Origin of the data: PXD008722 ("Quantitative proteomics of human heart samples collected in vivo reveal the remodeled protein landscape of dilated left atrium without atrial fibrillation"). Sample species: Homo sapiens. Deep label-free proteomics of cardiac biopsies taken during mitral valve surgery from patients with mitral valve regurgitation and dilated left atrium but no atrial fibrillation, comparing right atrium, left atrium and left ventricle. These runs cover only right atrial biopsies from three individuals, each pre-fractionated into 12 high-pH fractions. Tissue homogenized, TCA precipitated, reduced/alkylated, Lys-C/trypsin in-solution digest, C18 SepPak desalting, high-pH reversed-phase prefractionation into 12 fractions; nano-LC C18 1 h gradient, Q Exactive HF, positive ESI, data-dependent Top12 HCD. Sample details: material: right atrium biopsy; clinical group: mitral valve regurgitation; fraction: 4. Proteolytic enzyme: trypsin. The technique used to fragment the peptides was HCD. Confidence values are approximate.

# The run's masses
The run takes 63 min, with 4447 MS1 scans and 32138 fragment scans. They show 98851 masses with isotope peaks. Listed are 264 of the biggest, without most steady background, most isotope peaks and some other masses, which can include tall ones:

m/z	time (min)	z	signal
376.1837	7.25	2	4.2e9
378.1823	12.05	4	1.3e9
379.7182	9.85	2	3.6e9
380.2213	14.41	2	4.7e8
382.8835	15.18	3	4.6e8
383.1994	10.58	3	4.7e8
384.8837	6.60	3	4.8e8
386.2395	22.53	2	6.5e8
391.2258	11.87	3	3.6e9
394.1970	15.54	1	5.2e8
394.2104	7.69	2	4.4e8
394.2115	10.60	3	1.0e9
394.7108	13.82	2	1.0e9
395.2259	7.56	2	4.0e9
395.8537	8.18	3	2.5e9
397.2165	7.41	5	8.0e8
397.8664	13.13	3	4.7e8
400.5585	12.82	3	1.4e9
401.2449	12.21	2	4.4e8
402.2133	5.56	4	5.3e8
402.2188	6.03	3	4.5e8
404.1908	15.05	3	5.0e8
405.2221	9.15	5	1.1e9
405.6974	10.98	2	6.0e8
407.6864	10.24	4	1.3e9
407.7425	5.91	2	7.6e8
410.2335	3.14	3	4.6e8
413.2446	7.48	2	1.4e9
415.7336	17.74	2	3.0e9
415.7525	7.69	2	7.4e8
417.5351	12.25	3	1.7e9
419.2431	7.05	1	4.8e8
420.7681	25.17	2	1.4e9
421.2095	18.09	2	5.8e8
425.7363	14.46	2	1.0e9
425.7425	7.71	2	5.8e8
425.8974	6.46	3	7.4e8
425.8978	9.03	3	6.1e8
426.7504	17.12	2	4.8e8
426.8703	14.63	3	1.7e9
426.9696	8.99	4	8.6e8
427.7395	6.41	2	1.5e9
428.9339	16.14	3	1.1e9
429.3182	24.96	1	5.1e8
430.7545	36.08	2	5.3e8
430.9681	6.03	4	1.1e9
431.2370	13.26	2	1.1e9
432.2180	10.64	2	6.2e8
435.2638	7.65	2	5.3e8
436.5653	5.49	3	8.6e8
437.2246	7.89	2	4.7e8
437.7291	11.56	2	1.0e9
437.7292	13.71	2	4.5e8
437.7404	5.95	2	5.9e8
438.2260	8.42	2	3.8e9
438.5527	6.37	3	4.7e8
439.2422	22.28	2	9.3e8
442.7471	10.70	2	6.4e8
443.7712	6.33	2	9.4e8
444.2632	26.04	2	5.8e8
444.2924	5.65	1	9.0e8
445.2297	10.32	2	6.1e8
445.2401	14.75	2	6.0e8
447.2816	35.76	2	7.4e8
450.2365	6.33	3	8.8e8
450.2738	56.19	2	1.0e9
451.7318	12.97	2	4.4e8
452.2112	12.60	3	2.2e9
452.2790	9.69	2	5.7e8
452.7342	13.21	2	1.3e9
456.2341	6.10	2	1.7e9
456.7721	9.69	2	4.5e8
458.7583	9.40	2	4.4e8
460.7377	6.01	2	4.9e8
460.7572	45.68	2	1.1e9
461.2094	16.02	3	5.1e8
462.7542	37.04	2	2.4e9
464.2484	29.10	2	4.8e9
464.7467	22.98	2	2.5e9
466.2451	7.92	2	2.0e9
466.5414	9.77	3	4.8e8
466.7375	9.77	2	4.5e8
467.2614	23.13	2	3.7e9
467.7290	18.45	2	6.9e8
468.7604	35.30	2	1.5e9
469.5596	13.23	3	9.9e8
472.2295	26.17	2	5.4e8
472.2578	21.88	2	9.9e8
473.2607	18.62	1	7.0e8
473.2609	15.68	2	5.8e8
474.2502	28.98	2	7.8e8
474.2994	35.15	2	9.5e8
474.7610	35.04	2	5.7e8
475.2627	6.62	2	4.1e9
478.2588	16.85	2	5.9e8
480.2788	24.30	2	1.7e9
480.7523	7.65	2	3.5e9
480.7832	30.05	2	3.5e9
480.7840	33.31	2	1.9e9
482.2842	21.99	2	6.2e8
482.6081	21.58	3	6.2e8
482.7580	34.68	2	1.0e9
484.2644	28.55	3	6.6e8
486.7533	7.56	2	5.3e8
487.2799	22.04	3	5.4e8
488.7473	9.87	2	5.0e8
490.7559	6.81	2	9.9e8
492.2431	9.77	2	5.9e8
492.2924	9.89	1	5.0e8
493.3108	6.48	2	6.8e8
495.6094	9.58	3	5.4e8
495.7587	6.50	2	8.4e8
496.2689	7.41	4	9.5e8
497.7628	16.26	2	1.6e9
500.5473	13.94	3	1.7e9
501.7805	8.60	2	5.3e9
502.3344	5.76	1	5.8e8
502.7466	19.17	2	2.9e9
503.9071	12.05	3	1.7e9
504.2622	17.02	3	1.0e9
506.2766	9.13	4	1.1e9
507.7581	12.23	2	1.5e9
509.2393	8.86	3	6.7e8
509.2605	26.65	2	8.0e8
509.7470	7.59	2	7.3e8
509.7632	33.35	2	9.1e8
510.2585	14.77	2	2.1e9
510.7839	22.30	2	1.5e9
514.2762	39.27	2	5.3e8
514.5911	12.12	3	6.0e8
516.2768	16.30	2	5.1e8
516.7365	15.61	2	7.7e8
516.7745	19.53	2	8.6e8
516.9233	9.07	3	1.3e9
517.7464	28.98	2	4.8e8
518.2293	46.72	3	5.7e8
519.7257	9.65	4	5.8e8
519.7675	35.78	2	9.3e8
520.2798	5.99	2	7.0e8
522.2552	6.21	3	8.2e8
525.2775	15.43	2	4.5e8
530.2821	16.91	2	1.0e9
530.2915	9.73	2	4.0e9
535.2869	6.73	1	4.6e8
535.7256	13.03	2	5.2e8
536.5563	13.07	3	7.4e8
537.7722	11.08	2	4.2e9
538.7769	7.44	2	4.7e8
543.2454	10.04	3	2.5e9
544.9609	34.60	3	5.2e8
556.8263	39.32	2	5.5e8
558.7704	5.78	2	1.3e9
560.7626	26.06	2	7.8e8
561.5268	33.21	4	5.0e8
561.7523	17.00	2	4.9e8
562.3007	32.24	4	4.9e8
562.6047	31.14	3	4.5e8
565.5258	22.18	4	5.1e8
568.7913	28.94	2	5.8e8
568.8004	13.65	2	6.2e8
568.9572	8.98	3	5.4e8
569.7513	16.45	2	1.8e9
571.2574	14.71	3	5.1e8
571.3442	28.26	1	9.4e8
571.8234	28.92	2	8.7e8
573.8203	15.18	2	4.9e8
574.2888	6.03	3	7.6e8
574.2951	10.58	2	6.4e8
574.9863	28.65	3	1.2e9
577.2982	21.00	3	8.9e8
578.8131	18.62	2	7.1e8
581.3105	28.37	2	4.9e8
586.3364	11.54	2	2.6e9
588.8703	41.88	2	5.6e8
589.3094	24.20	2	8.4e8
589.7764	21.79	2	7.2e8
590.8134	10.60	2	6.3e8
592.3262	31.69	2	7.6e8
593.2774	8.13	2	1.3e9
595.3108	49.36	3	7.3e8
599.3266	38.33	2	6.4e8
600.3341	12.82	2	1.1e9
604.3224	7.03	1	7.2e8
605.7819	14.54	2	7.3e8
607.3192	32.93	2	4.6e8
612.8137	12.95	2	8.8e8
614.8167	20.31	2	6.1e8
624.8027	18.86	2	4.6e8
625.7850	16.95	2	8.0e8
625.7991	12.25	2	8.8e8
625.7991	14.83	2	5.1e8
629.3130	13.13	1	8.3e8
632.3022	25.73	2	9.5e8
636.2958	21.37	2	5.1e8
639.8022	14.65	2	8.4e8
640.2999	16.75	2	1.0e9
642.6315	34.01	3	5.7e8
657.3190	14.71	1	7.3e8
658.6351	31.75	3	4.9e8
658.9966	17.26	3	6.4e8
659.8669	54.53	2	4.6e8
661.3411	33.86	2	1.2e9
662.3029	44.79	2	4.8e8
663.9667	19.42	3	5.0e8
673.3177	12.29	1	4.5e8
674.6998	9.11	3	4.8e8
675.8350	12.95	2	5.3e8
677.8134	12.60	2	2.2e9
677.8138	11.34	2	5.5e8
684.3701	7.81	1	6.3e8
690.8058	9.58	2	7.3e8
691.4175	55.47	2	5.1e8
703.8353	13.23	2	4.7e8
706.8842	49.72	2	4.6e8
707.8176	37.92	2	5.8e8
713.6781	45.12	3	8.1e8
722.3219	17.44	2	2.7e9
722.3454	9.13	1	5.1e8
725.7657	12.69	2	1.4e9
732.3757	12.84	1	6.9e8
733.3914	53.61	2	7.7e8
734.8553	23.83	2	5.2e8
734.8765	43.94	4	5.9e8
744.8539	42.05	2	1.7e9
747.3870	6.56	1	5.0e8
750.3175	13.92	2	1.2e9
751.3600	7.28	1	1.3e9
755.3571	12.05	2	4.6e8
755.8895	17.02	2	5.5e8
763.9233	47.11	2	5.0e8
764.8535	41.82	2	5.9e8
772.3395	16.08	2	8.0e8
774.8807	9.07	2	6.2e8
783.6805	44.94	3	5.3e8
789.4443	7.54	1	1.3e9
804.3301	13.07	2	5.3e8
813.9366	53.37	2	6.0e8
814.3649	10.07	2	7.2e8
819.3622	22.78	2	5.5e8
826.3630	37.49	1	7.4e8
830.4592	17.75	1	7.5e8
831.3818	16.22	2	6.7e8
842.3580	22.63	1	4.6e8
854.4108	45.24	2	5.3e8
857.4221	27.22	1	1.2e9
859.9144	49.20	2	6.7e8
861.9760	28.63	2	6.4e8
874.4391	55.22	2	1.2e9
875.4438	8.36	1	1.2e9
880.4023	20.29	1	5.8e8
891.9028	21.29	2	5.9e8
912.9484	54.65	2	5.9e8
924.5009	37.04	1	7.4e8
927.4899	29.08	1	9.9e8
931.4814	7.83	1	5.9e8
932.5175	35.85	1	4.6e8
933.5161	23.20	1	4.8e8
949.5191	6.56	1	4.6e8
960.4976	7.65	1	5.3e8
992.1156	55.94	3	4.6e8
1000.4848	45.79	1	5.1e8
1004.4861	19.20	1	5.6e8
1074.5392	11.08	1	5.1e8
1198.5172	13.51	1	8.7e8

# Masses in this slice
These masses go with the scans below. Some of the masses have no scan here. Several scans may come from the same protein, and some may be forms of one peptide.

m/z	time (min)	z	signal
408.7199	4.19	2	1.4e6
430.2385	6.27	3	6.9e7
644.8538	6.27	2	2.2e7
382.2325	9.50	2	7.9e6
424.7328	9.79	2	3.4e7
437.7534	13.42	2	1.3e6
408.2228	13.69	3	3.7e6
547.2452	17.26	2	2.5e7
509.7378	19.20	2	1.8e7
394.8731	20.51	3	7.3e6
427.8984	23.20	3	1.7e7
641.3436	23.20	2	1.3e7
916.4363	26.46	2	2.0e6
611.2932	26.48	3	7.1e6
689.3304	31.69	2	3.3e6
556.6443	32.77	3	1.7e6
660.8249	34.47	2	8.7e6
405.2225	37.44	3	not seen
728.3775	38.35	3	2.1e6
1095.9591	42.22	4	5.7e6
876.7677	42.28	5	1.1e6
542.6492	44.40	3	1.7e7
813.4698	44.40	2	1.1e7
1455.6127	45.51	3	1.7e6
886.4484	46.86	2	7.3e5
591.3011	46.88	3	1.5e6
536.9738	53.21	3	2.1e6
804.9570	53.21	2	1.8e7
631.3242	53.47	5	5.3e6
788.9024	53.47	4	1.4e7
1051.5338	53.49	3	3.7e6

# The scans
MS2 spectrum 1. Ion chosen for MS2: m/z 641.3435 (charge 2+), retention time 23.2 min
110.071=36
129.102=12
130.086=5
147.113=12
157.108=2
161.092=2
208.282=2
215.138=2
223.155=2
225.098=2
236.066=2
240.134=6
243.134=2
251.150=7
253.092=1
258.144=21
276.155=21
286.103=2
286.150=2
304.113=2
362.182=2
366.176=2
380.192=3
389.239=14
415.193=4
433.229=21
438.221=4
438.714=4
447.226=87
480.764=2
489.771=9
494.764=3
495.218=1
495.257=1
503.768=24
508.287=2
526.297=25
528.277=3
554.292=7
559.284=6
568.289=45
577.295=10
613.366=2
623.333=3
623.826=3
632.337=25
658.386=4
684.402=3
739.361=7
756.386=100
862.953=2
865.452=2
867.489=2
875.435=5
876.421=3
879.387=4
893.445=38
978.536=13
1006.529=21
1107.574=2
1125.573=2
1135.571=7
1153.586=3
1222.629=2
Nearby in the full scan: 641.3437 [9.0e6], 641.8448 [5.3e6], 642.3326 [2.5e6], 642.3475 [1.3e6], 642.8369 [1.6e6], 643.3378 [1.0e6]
Marked peaks:
ion	m/z
imm H	110.071
y1-H2O	129.102
y1-NH3	130.086
y1	147.113
internal EL-CO	215.138
internal HL-CO	223.155
internal DH-CO	225.098
internal EL	243.134
internal HL	251.150
internal DH	253.092
y2-H2O	258.144
y2	276.155
b2	286.150
internal HLE-H2O	362.182
internal LDH	366.176
internal HLE	380.192
y3	389.239
b3	415.193
b7-H2O++	438.221
b7-NH3++	438.714
b7++	447.226
b8-H2O++	494.764
internal DHLE	495.218
b8-NH3++	495.257
b8++	503.768
y4-H2O	508.287
y4	526.297
b4	528.277
y9-H2O++	554.292
b9-H2O++	559.284
b9++	568.289
parent-H2O++	632.337
b6-NH3	739.361
b6	756.386
a7	865.452
y7	867.489
b7-H2O	875.435
b7-NH3	876.421
b7	893.445
a8	978.536
b8	1006.529
y9-H2O	1107.574
y9	1125.573
b9	1135.571
First choice: REELLDHLEK (confidence 0.99)
From: Tropomodulin-1 (TMOD1, P28289)

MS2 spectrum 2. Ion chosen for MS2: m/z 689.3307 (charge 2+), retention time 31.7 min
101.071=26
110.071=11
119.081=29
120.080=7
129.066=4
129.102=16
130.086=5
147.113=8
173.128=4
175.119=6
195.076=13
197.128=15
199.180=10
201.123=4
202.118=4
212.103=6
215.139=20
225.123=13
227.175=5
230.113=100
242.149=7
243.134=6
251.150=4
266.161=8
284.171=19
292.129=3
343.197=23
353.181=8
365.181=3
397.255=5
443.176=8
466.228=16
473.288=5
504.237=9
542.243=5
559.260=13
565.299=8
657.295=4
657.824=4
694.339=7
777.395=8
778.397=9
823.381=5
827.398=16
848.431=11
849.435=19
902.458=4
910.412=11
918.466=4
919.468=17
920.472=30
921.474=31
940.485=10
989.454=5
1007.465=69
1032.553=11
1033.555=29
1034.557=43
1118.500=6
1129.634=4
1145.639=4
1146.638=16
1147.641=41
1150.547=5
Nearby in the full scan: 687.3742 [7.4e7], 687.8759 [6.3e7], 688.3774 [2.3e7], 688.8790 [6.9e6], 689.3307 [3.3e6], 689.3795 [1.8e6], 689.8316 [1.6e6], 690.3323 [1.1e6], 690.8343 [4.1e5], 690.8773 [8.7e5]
Marked peaks:
ion	m/z
imm Q	101.071
y1-H2O	129.102
y1-NH3	130.086
y1	147.113
a2	215.139
b2-H2O	225.123
b2	243.134
a3	343.197
b3-H2O	353.181
y2	365.181
internal PSEE	443.176
y3	466.228
y8++	504.237
internal PSEEV	542.243
y9-H2O++	559.260
y4	565.299
y5	694.339
y6	823.381
y7	910.412
y8-H2O	989.454
y8	1007.465
y9-NH3	1118.500
First choice: ELQPSEEVTW(+31.99)K (confidence 0.90)
From: NADH dehydrogenase [ubiquinone] 1 beta subcomplex subunit 1 (NDUFB1, O75438)

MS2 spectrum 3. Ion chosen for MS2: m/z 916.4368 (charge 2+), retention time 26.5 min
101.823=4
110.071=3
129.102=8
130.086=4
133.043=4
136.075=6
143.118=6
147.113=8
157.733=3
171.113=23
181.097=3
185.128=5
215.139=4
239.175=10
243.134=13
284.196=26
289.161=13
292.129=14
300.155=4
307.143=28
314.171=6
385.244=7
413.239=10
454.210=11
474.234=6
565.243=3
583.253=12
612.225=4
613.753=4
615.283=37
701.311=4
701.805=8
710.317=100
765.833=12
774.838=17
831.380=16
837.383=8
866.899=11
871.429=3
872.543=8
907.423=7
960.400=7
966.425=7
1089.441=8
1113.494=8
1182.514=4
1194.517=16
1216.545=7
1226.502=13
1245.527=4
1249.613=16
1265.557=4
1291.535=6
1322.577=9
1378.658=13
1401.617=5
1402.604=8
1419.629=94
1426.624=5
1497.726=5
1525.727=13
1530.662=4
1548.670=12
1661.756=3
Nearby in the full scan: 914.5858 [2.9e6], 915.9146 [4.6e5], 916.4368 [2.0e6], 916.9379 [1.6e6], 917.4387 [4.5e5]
Marked peaks:
ion	m/z
y1-H2O	129.102
y1-NH3	130.086
imm C(cam)	133.043
a2	143.118
y1	147.113
b2	171.113
internal AI	185.128
internal IE-CO	215.139
internal IE	243.134
b3	284.196
y2	307.143
internal AIE	314.171
a4	385.244
b4	413.239
y3	454.210
y4-H2O	565.243
y4	583.253
y12-H2O++	701.311
y12-NH3++	701.805
y12++	710.317
y13-H2O++	765.833
y13++	774.838
y14++	831.380
y15++	866.899
parent-H2O++	907.423
y9	1194.517
b12	1249.613
y10	1265.557
y11	1322.577
b13	1378.658
y12-H2O	1401.617
y12-NH3	1402.604
y12	1419.629
a14	1497.726
b14	1525.727
y13-H2O	1530.662
y13	1548.670
y14	1661.756
First choice: VAIEPGAPRENDEFC(+57.02)K (confidence 0.99)
From: Sorbitol dehydrogenase (SORD, Q00796)

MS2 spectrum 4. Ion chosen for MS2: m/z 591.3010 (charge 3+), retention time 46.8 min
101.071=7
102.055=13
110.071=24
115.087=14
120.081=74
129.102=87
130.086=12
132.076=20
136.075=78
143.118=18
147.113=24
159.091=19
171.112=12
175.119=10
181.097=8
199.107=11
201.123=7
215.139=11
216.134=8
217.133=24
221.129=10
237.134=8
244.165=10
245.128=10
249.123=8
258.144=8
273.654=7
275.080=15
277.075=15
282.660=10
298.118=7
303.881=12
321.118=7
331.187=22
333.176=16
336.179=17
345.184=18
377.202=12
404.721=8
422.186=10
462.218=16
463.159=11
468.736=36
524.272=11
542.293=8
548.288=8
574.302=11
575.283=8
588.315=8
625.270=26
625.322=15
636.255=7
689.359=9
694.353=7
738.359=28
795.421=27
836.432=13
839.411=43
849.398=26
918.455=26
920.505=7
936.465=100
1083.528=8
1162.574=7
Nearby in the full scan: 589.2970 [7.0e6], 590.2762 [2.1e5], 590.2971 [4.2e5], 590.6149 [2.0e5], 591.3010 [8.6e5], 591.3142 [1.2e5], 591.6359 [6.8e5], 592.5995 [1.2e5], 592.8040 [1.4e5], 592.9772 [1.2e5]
Marked peaks:
ion	m/z
imm Q	101.071
imm E	102.055
imm F	120.081
y1-H2O	129.102
y1-NH3	130.086
imm Y	136.075
y1	147.113
b2-NH3	199.107
internal TI	215.139
b2	216.134
internal FP-CO	217.133
internal TF-CO	221.129
internal FP	245.128
internal TF	249.123
y2-H2O	258.144
y3	333.176
b6-H2O++	336.179
b6++	345.184
y4	462.218
y8++	468.736
b5-NH3	575.283
b6	689.359
y6	738.359
b7	836.432
y7	839.411
y8-H2O	918.455
y8	936.465
y9	1083.528
y10-H2O	1162.574
First choice: SKQTFPFPTIYEGEK (confidence 0.99)
From: Small membrane A-kinase anchor protein (C2orf88, Q9BSF0)

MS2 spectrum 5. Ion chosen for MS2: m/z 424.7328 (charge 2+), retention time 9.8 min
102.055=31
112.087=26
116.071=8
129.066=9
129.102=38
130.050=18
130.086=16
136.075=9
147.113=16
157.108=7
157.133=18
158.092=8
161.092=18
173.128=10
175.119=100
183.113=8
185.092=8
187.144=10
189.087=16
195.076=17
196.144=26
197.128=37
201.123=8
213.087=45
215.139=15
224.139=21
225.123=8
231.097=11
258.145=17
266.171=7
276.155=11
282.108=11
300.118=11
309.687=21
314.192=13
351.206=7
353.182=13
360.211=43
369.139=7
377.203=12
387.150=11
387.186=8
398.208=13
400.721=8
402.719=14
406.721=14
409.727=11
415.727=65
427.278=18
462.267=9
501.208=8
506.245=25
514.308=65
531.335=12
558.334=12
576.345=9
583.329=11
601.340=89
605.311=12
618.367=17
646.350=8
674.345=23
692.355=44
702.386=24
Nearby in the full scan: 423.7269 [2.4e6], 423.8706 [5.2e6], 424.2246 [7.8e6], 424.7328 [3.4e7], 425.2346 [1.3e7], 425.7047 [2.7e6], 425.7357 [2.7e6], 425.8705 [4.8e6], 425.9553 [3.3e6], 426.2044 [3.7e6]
Marked peaks:
ion	m/z
a1	102.055
imm R-NH3	112.087
b1	130.050
y1-H2O	157.108
y1-NH3	158.092
internal TS-CO	161.092
internal SL-CO	173.128
y1	175.119
internal SL-H2O	183.113
internal TS	189.087
internal SL	201.123
b2-H2O	213.087
b2	231.097
y4++	266.171
b3-H2O	300.118
y5++	309.687
y2-NH3	314.192
y6-H2O++	351.206
y6++	360.211
b4-H2O	387.150
parent-H2O++	415.727
y3-NH3	427.278
y4-NH3	514.308
y4	531.335
y5-NH3	601.340
y5	618.367
a6	646.350
b6	674.345
y6-NH3	702.386
First choice: (+42.01)-STSSLRR (confidence 0.98)
From: Epsin-1 (EPN1, Q9Y6I3)

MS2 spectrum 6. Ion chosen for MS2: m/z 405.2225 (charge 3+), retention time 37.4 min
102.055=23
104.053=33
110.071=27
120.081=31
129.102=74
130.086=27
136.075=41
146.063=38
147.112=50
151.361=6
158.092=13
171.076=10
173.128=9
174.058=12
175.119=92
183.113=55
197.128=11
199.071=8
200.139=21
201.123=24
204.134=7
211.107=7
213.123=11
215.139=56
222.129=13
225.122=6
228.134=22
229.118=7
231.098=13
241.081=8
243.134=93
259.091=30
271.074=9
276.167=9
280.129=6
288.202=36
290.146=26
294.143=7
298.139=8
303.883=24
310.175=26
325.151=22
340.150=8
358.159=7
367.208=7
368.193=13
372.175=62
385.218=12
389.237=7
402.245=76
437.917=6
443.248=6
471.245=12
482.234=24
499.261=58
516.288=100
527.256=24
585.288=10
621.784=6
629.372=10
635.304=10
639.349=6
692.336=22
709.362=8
Marked peaks:
ion	m/z
imm E	102.055
y1-NH3	158.092
y1	175.119
internal NL-CO	200.139
internal EV-CO	201.123
internal EV-H2O	211.107
a2	215.139
b2-H2O	225.122
internal NL	228.134
internal EV	229.118
internal EE-CO	231.098
internal EE-H2O	241.081
b2	243.134
internal EE	259.091
y2	288.202
internal EEV-H2O	340.150
internal EEV	358.159
b3	372.175
y3-NH3	385.218
y3	402.245
a4	443.248
b4	471.245
y4-NH3	499.261
y4	516.288
b5	585.288
y5	629.372
First choice: LEEVNLNNIR (confidence 0.99)
From: Tropomodulin-1 (TMOD1, P28289)

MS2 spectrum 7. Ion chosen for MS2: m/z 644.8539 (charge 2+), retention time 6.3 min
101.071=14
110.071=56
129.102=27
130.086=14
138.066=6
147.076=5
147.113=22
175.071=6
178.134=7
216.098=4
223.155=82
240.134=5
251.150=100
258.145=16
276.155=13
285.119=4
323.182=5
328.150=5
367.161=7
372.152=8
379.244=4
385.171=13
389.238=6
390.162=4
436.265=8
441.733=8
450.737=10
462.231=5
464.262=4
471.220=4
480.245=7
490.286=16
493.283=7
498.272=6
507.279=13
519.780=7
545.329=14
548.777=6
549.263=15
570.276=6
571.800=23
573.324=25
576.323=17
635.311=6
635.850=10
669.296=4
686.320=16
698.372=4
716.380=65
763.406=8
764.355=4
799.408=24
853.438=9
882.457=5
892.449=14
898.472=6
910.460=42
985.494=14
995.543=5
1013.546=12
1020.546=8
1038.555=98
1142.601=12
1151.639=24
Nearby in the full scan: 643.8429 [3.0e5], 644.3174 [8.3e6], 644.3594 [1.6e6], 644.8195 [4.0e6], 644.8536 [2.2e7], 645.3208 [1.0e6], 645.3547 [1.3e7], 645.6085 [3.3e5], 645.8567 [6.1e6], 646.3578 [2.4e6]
Marked peaks:
ion	m/z
imm Q	101.071
imm H	110.071
y1-H2O	129.102
y1-NH3	130.086
y1	147.113
a2	223.155
b2	251.150
y2-H2O	258.145
y2	276.155
y3	389.238
b8-H2O++	441.733
b8++	450.737
b9-H2O++	498.272
b9++	507.279
y9++	519.780
b10++	571.800
y10++	576.323
parent-H2O++	635.850
b7	763.406
b8-H2O	882.457
b9-H2O	995.543
b9	1013.546
y9-H2O	1020.546
y9	1038.555
b10	1142.601
y10	1151.639
First choice: HLAQALEHLEK (confidence 0.99)
From: Adenomatous polyposis coli protein 2 (APC2, O95996)

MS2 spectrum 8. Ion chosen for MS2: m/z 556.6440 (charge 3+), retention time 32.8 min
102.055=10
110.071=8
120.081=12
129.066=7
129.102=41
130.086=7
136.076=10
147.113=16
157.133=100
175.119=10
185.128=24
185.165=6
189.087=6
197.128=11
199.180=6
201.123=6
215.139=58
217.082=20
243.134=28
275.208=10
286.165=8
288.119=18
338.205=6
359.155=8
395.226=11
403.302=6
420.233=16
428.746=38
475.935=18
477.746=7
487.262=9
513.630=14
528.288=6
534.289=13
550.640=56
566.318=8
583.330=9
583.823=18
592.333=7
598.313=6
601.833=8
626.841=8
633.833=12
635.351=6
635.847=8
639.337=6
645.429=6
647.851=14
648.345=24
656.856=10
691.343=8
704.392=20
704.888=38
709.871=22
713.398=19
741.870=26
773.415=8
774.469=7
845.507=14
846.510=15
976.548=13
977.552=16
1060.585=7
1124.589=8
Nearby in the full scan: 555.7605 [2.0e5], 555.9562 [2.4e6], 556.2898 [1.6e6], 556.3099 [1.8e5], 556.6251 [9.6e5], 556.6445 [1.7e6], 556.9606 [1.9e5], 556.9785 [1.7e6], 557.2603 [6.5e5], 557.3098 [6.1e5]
Marked peaks:
ion	m/z
a1	102.055
y1	175.119
a2	215.139
b2	243.134
b3-H2O	338.205
y8-NH3++	420.233
y8++	428.746
y13+++	475.935
y9-NH3++	477.746
y5	487.262
y14+++	513.630
y10-NH3++	534.289
parent-H2O+++	550.640
b5-H2O	566.318
y11-H2O++	583.330
y11-NH3++	583.823
y11++	592.333
y12-H2O++	647.851
y12-NH3++	648.345
y12++	656.856
y13-H2O++	704.392
y13-NH3++	704.888
y13++	713.398
First choice: EILEVLDGRRPTGGR (confidence 0.90)
From: Coiled-coil and C2 domain-containing protein 1A (CC2D1A, Q6P1N0)

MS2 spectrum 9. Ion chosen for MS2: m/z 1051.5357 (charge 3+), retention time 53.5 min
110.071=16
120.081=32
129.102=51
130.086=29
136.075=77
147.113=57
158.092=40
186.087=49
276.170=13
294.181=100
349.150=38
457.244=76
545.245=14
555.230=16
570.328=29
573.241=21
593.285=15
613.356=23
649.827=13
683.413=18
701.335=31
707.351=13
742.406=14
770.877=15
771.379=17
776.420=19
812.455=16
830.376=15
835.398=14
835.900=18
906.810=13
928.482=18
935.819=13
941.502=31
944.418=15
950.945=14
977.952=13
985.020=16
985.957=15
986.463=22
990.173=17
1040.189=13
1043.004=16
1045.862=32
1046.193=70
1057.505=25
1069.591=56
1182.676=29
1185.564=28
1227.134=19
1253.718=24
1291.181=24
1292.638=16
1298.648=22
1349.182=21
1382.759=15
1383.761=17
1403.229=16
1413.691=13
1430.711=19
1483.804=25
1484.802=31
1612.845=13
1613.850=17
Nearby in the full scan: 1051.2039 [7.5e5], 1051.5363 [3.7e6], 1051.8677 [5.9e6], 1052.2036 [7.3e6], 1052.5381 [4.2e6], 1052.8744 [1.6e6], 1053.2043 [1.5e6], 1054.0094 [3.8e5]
Marked peaks:
ion	m/z
imm H	110.071
imm F	120.081
y1-H2O	129.102
y1-NH3	130.086
imm Y	136.075
y1	147.113
a2	158.092
b2	186.087
y2-H2O	276.170
y2	294.181
b3	349.150
y3	457.244
a5	545.245
b5-H2O	555.230
y4	570.328
b5	573.241
b10++	593.285
b11++	649.827
y5	683.413
b6	701.335
y12++	742.406
b13++	770.877
b13++ iso1	771.379
y6	812.455
b7	830.376
b14++	835.398
b14++ iso1	835.900
y7	941.502
b8	944.418
b17++	985.957
b17++ iso1	986.463
parent-NH3+++	1045.862
parent-NH3+++ iso1	1046.193
b9	1057.505
y8	1069.591
y9	1182.676
b10	1185.564
y10	1253.718
b11	1298.648
y11	1382.759
y11 iso1	1383.761
y12	1483.804
y12 iso1	1484.802
y13	1612.845
y13 iso1	1613.850
First choice: NAYSHKENLQLNQETEAIKEELLYFK (confidence 0.99)
From: N-acetyltaurine hydrolase (PTER, Q96BW5)

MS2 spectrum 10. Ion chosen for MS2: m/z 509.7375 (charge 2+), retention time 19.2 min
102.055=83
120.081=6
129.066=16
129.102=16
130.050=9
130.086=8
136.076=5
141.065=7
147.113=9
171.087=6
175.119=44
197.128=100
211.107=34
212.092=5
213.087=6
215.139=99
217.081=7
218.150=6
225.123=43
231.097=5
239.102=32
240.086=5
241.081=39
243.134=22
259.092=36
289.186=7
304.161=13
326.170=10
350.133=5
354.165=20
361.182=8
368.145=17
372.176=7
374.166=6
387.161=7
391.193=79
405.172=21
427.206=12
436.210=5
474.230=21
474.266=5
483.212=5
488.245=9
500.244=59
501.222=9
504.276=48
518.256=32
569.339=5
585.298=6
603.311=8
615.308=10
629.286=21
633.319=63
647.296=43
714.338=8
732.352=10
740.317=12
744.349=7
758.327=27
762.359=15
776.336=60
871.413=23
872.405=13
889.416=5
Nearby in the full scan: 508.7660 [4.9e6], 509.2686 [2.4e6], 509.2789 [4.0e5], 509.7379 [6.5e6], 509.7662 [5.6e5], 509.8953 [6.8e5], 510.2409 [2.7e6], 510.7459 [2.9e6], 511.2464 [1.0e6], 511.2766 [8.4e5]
Marked peaks:
ion	m/z
a1	102.055
y1-H2O	129.102
y1-NH3	130.086
y1	147.113
y2	218.150
a2	231.097
b2-H2O	241.081
b2	259.092
b3-H2O	354.165
b3	372.176
y8-H2O++	436.210
b4-NH3	483.212
parent-NH3++	501.222
b5	629.286
y6	647.296
y8-H2O	871.413
y8-NH3	872.405
y8	889.416
First choice: EELQEDGAK (confidence 0.90); EELEQDGAK (confidence 0.05)
The peaks leave doubt about the order of one residue pair.
From: Single-strand DNA endonuclease ASTE1 (ASTE1, Q2TB18)

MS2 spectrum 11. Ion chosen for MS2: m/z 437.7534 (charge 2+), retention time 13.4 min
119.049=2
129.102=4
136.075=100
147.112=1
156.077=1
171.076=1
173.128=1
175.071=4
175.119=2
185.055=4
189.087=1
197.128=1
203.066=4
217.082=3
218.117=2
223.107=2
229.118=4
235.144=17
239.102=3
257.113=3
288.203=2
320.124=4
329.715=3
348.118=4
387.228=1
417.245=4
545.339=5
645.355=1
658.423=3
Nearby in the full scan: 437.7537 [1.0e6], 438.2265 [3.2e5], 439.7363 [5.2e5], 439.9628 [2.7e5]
Marked peaks:
ion	m/z
y1	175.119
a2	189.087
b2	217.082
y2	288.203
y5++	329.715
y6++	387.228
y3	417.245
y4	545.339
y5	658.423
First choice: TDLKELR (confidence 0.90)
From: UDP-glucose:glycoprotein glucosyltransferase 1 (UGGT1, Q9NYU2) (or a close relative)

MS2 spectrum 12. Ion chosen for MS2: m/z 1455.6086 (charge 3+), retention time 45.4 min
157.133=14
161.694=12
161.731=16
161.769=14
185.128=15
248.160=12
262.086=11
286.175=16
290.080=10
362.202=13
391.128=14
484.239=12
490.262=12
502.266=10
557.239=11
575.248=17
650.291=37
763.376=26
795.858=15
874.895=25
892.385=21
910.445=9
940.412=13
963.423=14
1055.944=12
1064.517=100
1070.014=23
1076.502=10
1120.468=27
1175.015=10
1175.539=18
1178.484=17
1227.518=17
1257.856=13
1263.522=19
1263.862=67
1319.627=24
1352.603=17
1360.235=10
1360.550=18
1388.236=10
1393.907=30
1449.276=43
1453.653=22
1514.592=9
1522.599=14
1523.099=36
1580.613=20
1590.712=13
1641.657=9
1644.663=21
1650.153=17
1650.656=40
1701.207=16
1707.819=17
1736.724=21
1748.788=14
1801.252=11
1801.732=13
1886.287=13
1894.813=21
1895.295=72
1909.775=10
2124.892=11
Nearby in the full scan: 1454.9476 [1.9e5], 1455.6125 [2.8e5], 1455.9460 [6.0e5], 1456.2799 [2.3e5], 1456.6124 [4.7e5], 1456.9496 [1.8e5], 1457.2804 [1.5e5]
Marked peaks:
ion	m/z
a2	157.133
b2	185.128
y2	248.160
internal TC(+57.02)	262.086
b3	286.175
internal C(+57.02)E	290.080
y3	362.202
internal TC(+57.02)E	391.128
y8++	484.239
y4	490.262
internal PGYAL	502.266
b5-H2O	557.239
b5	575.248
y5	650.291
y6	763.376
y13++	795.858
y15++	874.895
b8	892.385
y7	910.445
y16++	940.412
b9	963.423
y18++	1055.944
y9	1064.517
b10	1076.502
y19++	1120.468
y10-NH3	1175.539
y21++	1227.518
b12	1319.627
y11	1352.603
parent-NH3+++	1449.276
y12	1453.653
y26++	1522.599
y26++ iso1	1523.099
y13	1590.712
b29++	1650.153
b29++ iso1	1650.656
y15	1748.788
y33-NH3++	1886.287
b17	1909.775
First choice: ALTC(+57.02)EPGYALKDGEC(+57.02)EDVDEC(+57.02)AMGTHTC(+57.02)QPGFLC(+57.02)QNTK selected as M+2 (confidence 0.99)
From: Fibulin-2 (FBLN2, P98095)

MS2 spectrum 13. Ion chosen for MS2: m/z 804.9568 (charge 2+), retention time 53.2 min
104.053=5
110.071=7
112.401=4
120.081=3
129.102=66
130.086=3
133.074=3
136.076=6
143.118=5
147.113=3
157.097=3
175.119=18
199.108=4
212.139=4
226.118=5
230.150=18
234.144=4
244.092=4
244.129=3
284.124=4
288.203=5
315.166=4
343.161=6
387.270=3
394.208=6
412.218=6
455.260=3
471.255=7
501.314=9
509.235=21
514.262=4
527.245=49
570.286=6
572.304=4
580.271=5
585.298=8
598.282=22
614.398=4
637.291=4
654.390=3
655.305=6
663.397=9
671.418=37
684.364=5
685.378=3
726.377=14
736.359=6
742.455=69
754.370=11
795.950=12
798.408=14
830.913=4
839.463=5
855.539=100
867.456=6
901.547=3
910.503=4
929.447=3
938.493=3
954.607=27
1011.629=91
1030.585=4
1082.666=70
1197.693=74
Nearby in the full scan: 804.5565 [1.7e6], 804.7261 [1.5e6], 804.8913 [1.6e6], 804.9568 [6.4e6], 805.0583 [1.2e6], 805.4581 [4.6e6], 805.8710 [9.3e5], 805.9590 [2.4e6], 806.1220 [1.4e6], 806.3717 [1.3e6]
Marked peaks:
ion	m/z
internal GV-CO	129.102
internal GV	157.097
y1	175.119
internal TK-H2O	212.139
internal TK	230.150
internal DAG	244.092
internal KD	244.129
b3	284.124
y2	288.203
internal KDA	315.166
internal DAGV	343.161
y3	387.270
b4-H2O	394.208
b4	412.218
y4	501.314
b5-H2O	509.235
b5	527.245
a6	570.286
b6-H2O	580.271
b6	598.282
y5	614.398
b7-H2O	637.291
y6-NH3	654.390
b7	655.305
y13++	663.397
y6	671.418
a8	726.377
b8-H2O	736.359
y7	742.455
b8	754.370
parent-H2O++	795.950
a9	839.463
y8	855.539
b9	867.456
a10	910.503
b10	938.493
y9	954.607
y10	1011.629
y11	1082.666
y12	1197.693
First choice: (-17.03)-QATKDAGVIAGLNVLR (confidence 0.99)
From: Heat shock 70 kDa protein 1A (HSPA1A, P0DMV8) (or a close relative)

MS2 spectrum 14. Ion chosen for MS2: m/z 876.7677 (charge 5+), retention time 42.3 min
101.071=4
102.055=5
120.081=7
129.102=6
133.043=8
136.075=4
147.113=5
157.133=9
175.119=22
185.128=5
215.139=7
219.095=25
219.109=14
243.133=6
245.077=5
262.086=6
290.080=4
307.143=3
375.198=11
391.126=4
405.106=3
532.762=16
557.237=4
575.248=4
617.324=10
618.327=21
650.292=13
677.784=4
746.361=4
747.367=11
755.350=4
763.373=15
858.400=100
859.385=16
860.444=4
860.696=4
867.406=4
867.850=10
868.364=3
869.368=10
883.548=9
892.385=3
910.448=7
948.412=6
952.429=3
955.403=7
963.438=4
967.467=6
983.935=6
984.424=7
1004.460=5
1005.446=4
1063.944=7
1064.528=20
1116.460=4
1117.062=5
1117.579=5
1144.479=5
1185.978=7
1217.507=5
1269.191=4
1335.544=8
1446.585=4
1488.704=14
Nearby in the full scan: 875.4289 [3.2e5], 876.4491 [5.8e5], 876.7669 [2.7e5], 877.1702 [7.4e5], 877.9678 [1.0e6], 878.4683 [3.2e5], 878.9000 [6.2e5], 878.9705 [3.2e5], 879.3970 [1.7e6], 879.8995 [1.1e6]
Marked peaks:
ion	m/z
imm Q	101.071
imm E	102.055
imm F	120.081
y1-H2O	129.102
imm C(cam)	133.043
imm Y	136.075
y1	147.113
a2	157.133
b2	185.128
internal TC(+57.02)E	391.126
internal C(+57.02)ED	405.106
y9++	532.762
b5-H2O	557.237
b5	575.248
y5	650.292
y6-NH3	746.361
y6-NH3 iso1	747.367
y6	763.373
b8	892.385
y7	910.448
y16++	948.412
b17++	955.403
b9	963.438
y8	967.467
y17++	983.935
y18++	1063.944
y9	1064.528
y20++	1185.978
y31+++	1217.507
b24-H2O++	1335.544
First choice: ALTC(+57.02)EPGYALKDGEC(+57.02)EDVDEC(+57.02)AM(+15.99)GTHTC(+57.02)QPGFLC(+57.02)QNTK selected as M+1 (confidence 0.85)
From: Fibulin-2 (FBLN2, P98095)

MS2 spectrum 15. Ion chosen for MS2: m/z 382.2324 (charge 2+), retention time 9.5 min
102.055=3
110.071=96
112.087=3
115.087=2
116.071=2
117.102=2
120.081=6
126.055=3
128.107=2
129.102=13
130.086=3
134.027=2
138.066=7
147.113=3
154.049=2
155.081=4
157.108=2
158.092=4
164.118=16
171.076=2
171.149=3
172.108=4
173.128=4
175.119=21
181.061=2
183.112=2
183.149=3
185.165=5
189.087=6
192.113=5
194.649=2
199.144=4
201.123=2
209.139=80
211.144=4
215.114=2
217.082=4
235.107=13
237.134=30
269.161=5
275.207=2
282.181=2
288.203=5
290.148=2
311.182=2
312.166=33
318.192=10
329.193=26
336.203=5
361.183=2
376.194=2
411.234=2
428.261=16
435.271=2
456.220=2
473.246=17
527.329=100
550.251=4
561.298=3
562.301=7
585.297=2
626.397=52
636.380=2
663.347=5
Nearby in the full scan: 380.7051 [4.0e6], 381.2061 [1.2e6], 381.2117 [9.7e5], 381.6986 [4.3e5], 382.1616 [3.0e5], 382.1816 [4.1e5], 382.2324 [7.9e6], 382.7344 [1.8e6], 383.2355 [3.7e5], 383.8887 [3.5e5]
Marked peaks:
ion	m/z
imm H	110.071
imm R-NH3	112.087
internal PG	155.081
y1-H2O	157.108
y1-NH3	158.092
internal VV-CO	171.149
y1	175.119
internal VV	199.144
a2	209.139
y2-NH3	215.114
b2	237.134
y3-H2O	311.182
y3-NH3	312.166
b3-H2O	318.192
y3	329.193
b3	336.203
y4-NH3	411.234
y4	428.261
b4	435.271
y5	527.329
y6	626.397
First choice: HVVVPGR (confidence 0.99)
From: STAM-binding protein (STAMBP, O95630)

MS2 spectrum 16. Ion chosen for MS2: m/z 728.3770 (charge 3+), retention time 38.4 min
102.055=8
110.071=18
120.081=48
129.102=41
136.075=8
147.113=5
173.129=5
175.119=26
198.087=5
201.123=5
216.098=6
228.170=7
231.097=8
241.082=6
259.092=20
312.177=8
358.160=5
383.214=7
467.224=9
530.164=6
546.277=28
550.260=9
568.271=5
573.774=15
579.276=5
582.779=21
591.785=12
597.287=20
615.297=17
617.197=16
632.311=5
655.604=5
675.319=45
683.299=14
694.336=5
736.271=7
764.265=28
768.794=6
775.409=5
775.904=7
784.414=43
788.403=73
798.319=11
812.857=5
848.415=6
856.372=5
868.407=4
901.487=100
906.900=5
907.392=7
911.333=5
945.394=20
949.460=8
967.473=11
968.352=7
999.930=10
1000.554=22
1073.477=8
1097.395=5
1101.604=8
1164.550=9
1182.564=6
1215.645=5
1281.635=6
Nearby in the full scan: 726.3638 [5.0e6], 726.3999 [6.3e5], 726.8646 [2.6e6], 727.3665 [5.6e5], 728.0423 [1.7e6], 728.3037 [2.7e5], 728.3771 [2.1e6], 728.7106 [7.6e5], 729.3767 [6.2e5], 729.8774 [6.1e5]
Marked peaks:
ion	m/z
a1	102.055
imm H	110.071
imm Y	136.075
internal TV-CO	173.129
y1	175.119
internal TN-H2O	198.087
internal TV	201.123
internal TN	216.098
internal VK	228.170
a2	231.097
b2-H2O	241.082
b2	259.092
y2	312.177
b3	358.160
y3	383.214
internal PPGTN	467.224
y4	546.277
internal PPGTNT	568.271
b11-H2O++	582.779
b11++	591.785
b5-H2O	597.287
b5	615.297
b12-H2O++	632.311
y5	675.319
b6-H2O	694.336
y14-H2O++	775.409
y14-NH3++	775.904
y14++	784.414
y6	788.403
b8-H2O	848.415
y7	901.487
b9-H2O	949.460
b9	967.473
y8	1000.554
y9	1101.604
b11-H2O	1164.550
b11	1182.564
y10	1215.645
b12	1281.635
First choice: EEVKEPPGTNTVILEYAHR selected as M+1 (confidence 0.99)
From: Small membrane A-kinase anchor protein (C2orf88, Q9BSF0)

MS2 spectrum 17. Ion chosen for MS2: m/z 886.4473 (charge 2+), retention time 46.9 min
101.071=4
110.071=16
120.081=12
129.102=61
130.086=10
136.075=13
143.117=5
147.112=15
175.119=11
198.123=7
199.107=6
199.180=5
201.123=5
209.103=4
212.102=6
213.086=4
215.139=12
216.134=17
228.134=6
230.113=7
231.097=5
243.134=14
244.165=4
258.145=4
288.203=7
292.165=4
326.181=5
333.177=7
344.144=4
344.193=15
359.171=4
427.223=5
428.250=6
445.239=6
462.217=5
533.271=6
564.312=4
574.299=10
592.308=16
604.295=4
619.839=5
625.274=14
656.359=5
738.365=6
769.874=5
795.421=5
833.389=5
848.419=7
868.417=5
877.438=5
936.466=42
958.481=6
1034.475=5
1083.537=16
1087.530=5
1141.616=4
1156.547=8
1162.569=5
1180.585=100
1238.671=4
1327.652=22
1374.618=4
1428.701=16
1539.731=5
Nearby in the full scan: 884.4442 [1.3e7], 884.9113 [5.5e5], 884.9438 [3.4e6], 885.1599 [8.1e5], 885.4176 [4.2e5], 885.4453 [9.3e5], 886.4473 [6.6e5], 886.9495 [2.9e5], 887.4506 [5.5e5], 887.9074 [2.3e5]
Same neutral mass as scan 4, at another charge and at about the same time. Recurring here: scan 4's b2, y1, y3, y4, y6, y8 and y9.
Marked peaks:
ion	m/z
imm Q	101.071
imm F	120.081
y1-H2O	129.102
y1-NH3	130.086
imm Y	136.075
y1	147.112
b2-H2O	198.123
b2-NH3	199.107
internal QT-H2O	212.102
internal TI	215.139
b2	216.134
internal QT	230.113
y2-H2O	258.145
b3-H2O	326.181
y3	333.177
b3	344.193
b4	445.239
y4	462.217
y9-H2O++	533.271
a5	564.312
b5-H2O	574.299
b5	592.308
internal PTIYE	604.295
y6	738.365
y13-H2O++	769.874
parent-H2O++	877.438
y8	936.466
y9	1083.537
y10-H2O	1162.569
y10	1180.585
y11	1327.652
y12	1428.701
y13-NH3	1539.731
First choice: SKQTFPFPTIYEGEK (confidence 0.99)
From: Small membrane A-kinase anchor protein (C2orf88, Q9BSF0)

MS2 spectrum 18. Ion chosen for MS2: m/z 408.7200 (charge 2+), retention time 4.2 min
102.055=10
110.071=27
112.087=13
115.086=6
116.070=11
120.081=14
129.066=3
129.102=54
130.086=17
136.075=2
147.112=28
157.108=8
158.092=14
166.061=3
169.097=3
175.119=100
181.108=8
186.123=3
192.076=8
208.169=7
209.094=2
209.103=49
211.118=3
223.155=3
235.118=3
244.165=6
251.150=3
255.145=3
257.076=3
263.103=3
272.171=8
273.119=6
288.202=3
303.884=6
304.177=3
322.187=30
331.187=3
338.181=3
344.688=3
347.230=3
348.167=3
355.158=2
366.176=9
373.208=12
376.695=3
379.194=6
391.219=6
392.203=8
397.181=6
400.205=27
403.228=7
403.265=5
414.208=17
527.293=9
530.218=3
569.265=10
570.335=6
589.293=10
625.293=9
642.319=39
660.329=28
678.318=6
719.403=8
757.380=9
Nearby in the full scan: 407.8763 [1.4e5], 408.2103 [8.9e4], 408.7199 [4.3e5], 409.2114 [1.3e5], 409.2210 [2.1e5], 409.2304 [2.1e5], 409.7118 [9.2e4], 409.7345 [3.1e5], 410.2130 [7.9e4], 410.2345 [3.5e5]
Marked peaks:
ion	m/z
imm E	102.055
imm R-NH3	112.087
y1-H2O	157.108
y1-NH3	158.092
y1	175.119
b2-NH3	211.118
b5-H2O++	255.145
y2-NH3	273.119
b4-NH3	397.181
parent-NH3++	400.205
y3	403.228
b4	414.208
b5	527.293
y5	589.293
b6-NH3	625.293
b6	642.319
y6	660.329
First choice: RAGELDR (confidence 0.98)
From: Coiled-coil and C2 domain-containing protein 1B (CC2D1B, Q5T0F9)

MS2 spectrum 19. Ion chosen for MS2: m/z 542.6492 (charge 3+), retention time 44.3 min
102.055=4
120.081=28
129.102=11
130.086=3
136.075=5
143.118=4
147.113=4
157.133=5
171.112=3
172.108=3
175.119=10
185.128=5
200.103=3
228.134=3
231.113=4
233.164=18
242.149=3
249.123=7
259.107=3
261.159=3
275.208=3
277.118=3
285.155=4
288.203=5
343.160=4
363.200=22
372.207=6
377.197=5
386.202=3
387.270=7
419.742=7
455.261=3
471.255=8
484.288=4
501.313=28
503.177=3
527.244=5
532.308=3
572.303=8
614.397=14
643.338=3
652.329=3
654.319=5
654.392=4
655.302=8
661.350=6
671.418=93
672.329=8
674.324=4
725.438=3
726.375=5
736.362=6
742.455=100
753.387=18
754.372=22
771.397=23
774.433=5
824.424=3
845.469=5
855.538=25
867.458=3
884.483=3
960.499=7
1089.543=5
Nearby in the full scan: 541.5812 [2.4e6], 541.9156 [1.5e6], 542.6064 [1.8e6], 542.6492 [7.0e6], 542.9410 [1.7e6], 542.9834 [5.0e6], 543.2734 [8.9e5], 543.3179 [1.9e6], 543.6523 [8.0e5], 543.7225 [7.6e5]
Against scan 13, the neutral mass is about 17.03 Da heavier. Shared peaks include that scan's y1, y2, y3, y4, y5, y6, y7 and y8. Moved by the same mass: scan 13's b7 to 672.329, b8 to 771.397, b9 to 884.483.
Marked peaks:
ion	m/z
internal GL-CO	143.118
internal IA-CO	157.133
internal GL	171.112
a2	172.108
y1	175.119
internal IA	185.128
b2	200.103
internal LN	228.134
internal IAG	242.149
internal GLN	285.155
y2	288.203
internal DAGV	343.160
b8-H2O++	377.197
b8++	386.202
y3	387.270
y4-NH3	484.288
y4	501.313
b5-NH3	527.244
y5	614.397
b7-H2O	654.319
y6-NH3	654.392
b7-NH3	655.302
y6	671.418
b7	672.329
y7	742.455
b8-H2O	753.387
b8-NH3	754.372
b8	771.397
y8	855.538
b9-NH3	867.458
b9	884.483
First choice: QATKDAGVIAGLNVLR (confidence 0.99)
From: Heat shock 70 kDa protein 1A (HSPA1A, P0DMV8) (or a close relative)

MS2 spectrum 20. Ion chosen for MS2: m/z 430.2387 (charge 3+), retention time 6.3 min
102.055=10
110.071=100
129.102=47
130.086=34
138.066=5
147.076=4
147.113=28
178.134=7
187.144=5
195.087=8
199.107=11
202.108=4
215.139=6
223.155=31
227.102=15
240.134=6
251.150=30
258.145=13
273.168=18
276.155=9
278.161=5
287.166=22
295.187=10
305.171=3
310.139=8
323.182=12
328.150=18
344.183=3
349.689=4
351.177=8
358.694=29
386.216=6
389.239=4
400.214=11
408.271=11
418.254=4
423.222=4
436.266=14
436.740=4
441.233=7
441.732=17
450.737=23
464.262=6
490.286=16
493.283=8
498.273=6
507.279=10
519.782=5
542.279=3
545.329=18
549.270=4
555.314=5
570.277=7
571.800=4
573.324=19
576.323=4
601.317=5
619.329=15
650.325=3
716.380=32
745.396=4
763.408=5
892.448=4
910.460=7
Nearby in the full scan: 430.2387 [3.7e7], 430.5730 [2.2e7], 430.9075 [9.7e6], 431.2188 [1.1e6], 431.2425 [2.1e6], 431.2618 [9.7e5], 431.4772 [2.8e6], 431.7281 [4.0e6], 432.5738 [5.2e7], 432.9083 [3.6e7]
The same neutral mass as scan 7, at another charge and at about the same time. Recurring here: scan 7's b8++, b9++, b10++, y1, y2, y3, y9++ and y10++.
Marked peaks:
ion	m/z
imm E	102.055
imm H	110.071
y1-H2O	129.102
y1-NH3	130.086
y1	147.113
a2	223.155
b2	251.150
y2-H2O	258.145
y2	276.155
y3	389.239
b8-H2O++	441.732
b8++	450.737
b9-H2O++	498.273
b9++	507.279
y9++	519.782
b10++	571.800
y10++	576.323
b7-H2O	745.396
b7	763.408
First choice: HLAQALEHLEK (confidence 0.98)
From: Adenomatous polyposis coli protein 2 (APC2, O95996)

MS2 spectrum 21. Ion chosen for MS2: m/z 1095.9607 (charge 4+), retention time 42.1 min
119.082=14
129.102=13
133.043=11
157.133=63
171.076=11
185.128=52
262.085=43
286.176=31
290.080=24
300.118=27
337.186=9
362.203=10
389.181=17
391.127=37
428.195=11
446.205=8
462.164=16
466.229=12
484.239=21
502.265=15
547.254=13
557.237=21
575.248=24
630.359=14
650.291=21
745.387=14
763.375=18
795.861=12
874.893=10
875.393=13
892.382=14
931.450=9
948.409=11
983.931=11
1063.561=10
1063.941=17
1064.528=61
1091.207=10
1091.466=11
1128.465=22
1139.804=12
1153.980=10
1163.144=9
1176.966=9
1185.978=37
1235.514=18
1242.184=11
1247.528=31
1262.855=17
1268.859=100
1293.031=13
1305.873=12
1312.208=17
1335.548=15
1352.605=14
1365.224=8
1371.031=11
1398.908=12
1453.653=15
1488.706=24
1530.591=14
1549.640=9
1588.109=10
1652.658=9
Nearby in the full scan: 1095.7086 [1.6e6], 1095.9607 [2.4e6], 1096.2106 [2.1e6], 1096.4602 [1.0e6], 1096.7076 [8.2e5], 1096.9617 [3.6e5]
Marked peaks:
ion	m/z
y1-H2O	129.102
imm C(cam)	133.043
a2	157.133
b2	185.128
internal TC(+57.02)	262.085
b3	286.176
internal C(+57.02)E	290.080
y3	362.203
internal PGYA	389.181
internal TC(+57.02)E	391.127
b4-H2O	428.195
b4	446.205
y8++	484.239
internal PGYAL	502.265
a5	547.254
b5-H2O	557.237
b5	575.248
internal PGYALK	630.359
y5	650.291
y6	763.375
y13++	795.861
y15++	874.893
y15++ iso1	875.393
b8	892.382
y16++	948.409
y17++	983.931
y18++	1063.941
parent-NH3++++	1091.207
parent-NH3++++ iso1	1091.466
y19++	1128.465
y20-CH4SO++	1153.980
y30+++	1163.144
y20-H2O++	1176.966
y20++	1185.978
y21++	1235.514
y33+++	1268.859
y22++	1293.031
y11	1352.605
y35+++	1365.224
y36+++	1398.908
y12	1453.653
y26++	1530.591
y27++	1588.109
First choice: ALTC(+57.02)EPGYALKDGEC(+57.02)EDVDEC(+57.02)AM(+15.99)GTHTC(+57.02)QPGFLC(+57.02)QNTK selected as M+2 (confidence 0.99)
From: Fibulin-2 (FBLN2, P98095)

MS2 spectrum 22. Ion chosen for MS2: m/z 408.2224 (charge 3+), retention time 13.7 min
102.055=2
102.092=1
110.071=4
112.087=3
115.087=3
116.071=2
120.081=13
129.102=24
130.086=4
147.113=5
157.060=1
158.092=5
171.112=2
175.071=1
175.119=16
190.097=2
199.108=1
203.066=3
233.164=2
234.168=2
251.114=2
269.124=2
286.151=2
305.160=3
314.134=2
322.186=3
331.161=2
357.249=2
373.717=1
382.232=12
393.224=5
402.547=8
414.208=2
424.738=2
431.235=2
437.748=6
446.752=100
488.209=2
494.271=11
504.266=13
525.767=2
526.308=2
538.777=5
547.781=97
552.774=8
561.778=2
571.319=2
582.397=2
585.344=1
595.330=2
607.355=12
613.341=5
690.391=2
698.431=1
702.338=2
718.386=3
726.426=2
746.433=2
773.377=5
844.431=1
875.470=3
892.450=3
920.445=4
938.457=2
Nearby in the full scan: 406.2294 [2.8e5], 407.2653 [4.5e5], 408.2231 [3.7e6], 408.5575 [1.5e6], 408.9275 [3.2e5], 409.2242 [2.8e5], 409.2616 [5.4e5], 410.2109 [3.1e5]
Marked peaks:
ion	m/z
imm E	102.055
imm R-NH3	112.087
imm F	120.081
y1-NH3	158.092
internal SD-CO	175.071
y1	175.119
b2-NH3	199.108
internal SD	203.066
internal ER	286.151
y2-NH3	305.160
b3-NH3	314.134
y2	322.186
b3	331.161
y6-NH3++	373.717
y6++	382.232
y3	393.224
parent-NH3+++	402.547
y7-H2O++	437.748
y7++	446.752
internal SDER	488.209
y4	494.271
y8++	504.266
y9-H2O++	538.777
y9++	547.781
y5	607.355
y6-NH3	746.433
y7-NH3	875.470
First choice: KSDERLTAFR (confidence 0.99)
From: NADH dehydrogenase [ubiquinone] 1 beta subcomplex subunit 1 (NDUFB1, O75438)

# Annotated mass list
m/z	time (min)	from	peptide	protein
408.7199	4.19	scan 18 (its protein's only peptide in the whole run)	RAGELDR	CC2D1B (rests on one peptide)
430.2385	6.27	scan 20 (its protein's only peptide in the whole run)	HLAQALEHLEK	APC2 (rests on one peptide)
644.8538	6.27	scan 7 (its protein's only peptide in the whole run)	HLAQALEHLEK	APC2 (rests on one peptide)
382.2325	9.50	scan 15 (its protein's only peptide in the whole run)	HVVVPGR	STAMBP (rests on one peptide)
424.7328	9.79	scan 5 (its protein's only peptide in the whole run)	(+42.01)-STSSLRR	EPN1 (rests on one peptide)
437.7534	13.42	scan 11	TDLKELR	UGGT1 (or a close relative)
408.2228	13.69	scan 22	KSDERLTAFR	NDUFB1
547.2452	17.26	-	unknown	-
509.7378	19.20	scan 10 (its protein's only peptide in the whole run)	EELQEDGAK	ASTE1 (rests on one peptide)
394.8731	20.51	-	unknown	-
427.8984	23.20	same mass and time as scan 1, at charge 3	REELLDHLEK	TMOD1
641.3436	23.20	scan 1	REELLDHLEK	TMOD1
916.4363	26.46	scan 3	VAIEPGAPRENDEFC(+57.02)K	SORD
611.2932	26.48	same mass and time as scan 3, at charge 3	VAIEPGAPRENDEFC(+57.02)K	SORD
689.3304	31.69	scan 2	ELQPSEEVTW(+31.99)K	NDUFB1
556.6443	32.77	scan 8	EILEVLDGRRPTGGR	CC2D1A
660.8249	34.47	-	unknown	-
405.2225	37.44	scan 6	LEEVNLNNIR	TMOD1
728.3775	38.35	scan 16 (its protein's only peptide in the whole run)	EEVKEPPGTNTVILEYAHR selected as M+1	C2orf88 (rests on one peptide)
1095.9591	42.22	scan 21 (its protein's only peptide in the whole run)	ALTC(+57.02)EPGYALKDGEC(+57.02)EDVDEC(+57.02)AM(+15.99)GTHTC(+57.02)QPGFLC(+57.02)QNTK selected as M+2	FBLN2 (rests on one peptide)
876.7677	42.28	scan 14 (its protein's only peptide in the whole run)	ALTC(+57.02)EPGYALKDGEC(+57.02)EDVDEC(+57.02)AM(+15.99)GTHTC(+57.02)QPGFLC(+57.02)QNTK selected as M+1	FBLN2 (rests on one peptide)
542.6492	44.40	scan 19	QATKDAGVIAGLNVLR	HSPA1A (or a close relative)
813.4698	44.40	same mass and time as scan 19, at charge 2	QATKDAGVIAGLNVLR	HSPA1A (or a close relative)
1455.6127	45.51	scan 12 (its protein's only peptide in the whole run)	ALTC(+57.02)EPGYALKDGEC(+57.02)EDVDEC(+57.02)AMGTHTC(+57.02)QPGFLC(+57.02)QNTK selected as M+2	FBLN2 (rests on one peptide)
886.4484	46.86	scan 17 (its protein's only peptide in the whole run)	SKQTFPFPTIYEGEK	C2orf88 (rests on one peptide)
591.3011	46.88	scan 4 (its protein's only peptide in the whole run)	SKQTFPFPTIYEGEK	C2orf88 (rests on one peptide)
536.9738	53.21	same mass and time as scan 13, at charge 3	(-17.03)-QATKDAGVIAGLNVLR	HSPA1A (or a close relative)
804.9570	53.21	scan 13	(-17.03)-QATKDAGVIAGLNVLR	HSPA1A (or a close relative)
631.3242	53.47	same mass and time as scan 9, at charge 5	NAYSHKENLQLNQETEAIKEELLYFK	PTER
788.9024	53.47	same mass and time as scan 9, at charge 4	NAYSHKENLQLNQETEAIKEELLYFK	PTER
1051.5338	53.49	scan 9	NAYSHKENLQLNQETEAIKEELLYFK	PTER

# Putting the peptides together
- Scans 1 and 6: 2 peptides of Tropomodulin-1 (TMOD1, P28289). These scans cover residues 64-73 and 197-206 of its 359 residues.
- Scans 2 and 22: 2 peptides of NADH dehydrogenase [ubiquinone] 1 beta subcomplex subunit 1 (NDUFB1, O75438). These scans cover residues 30-39 and 48-58 of its 58 residues.
- Scans 4, 16 and 17: 2 peptides of Small membrane A-kinase anchor protein (C2orf88, Q9BSF0). These scans cover residues 6-20 and 46-64 of its 95 residues.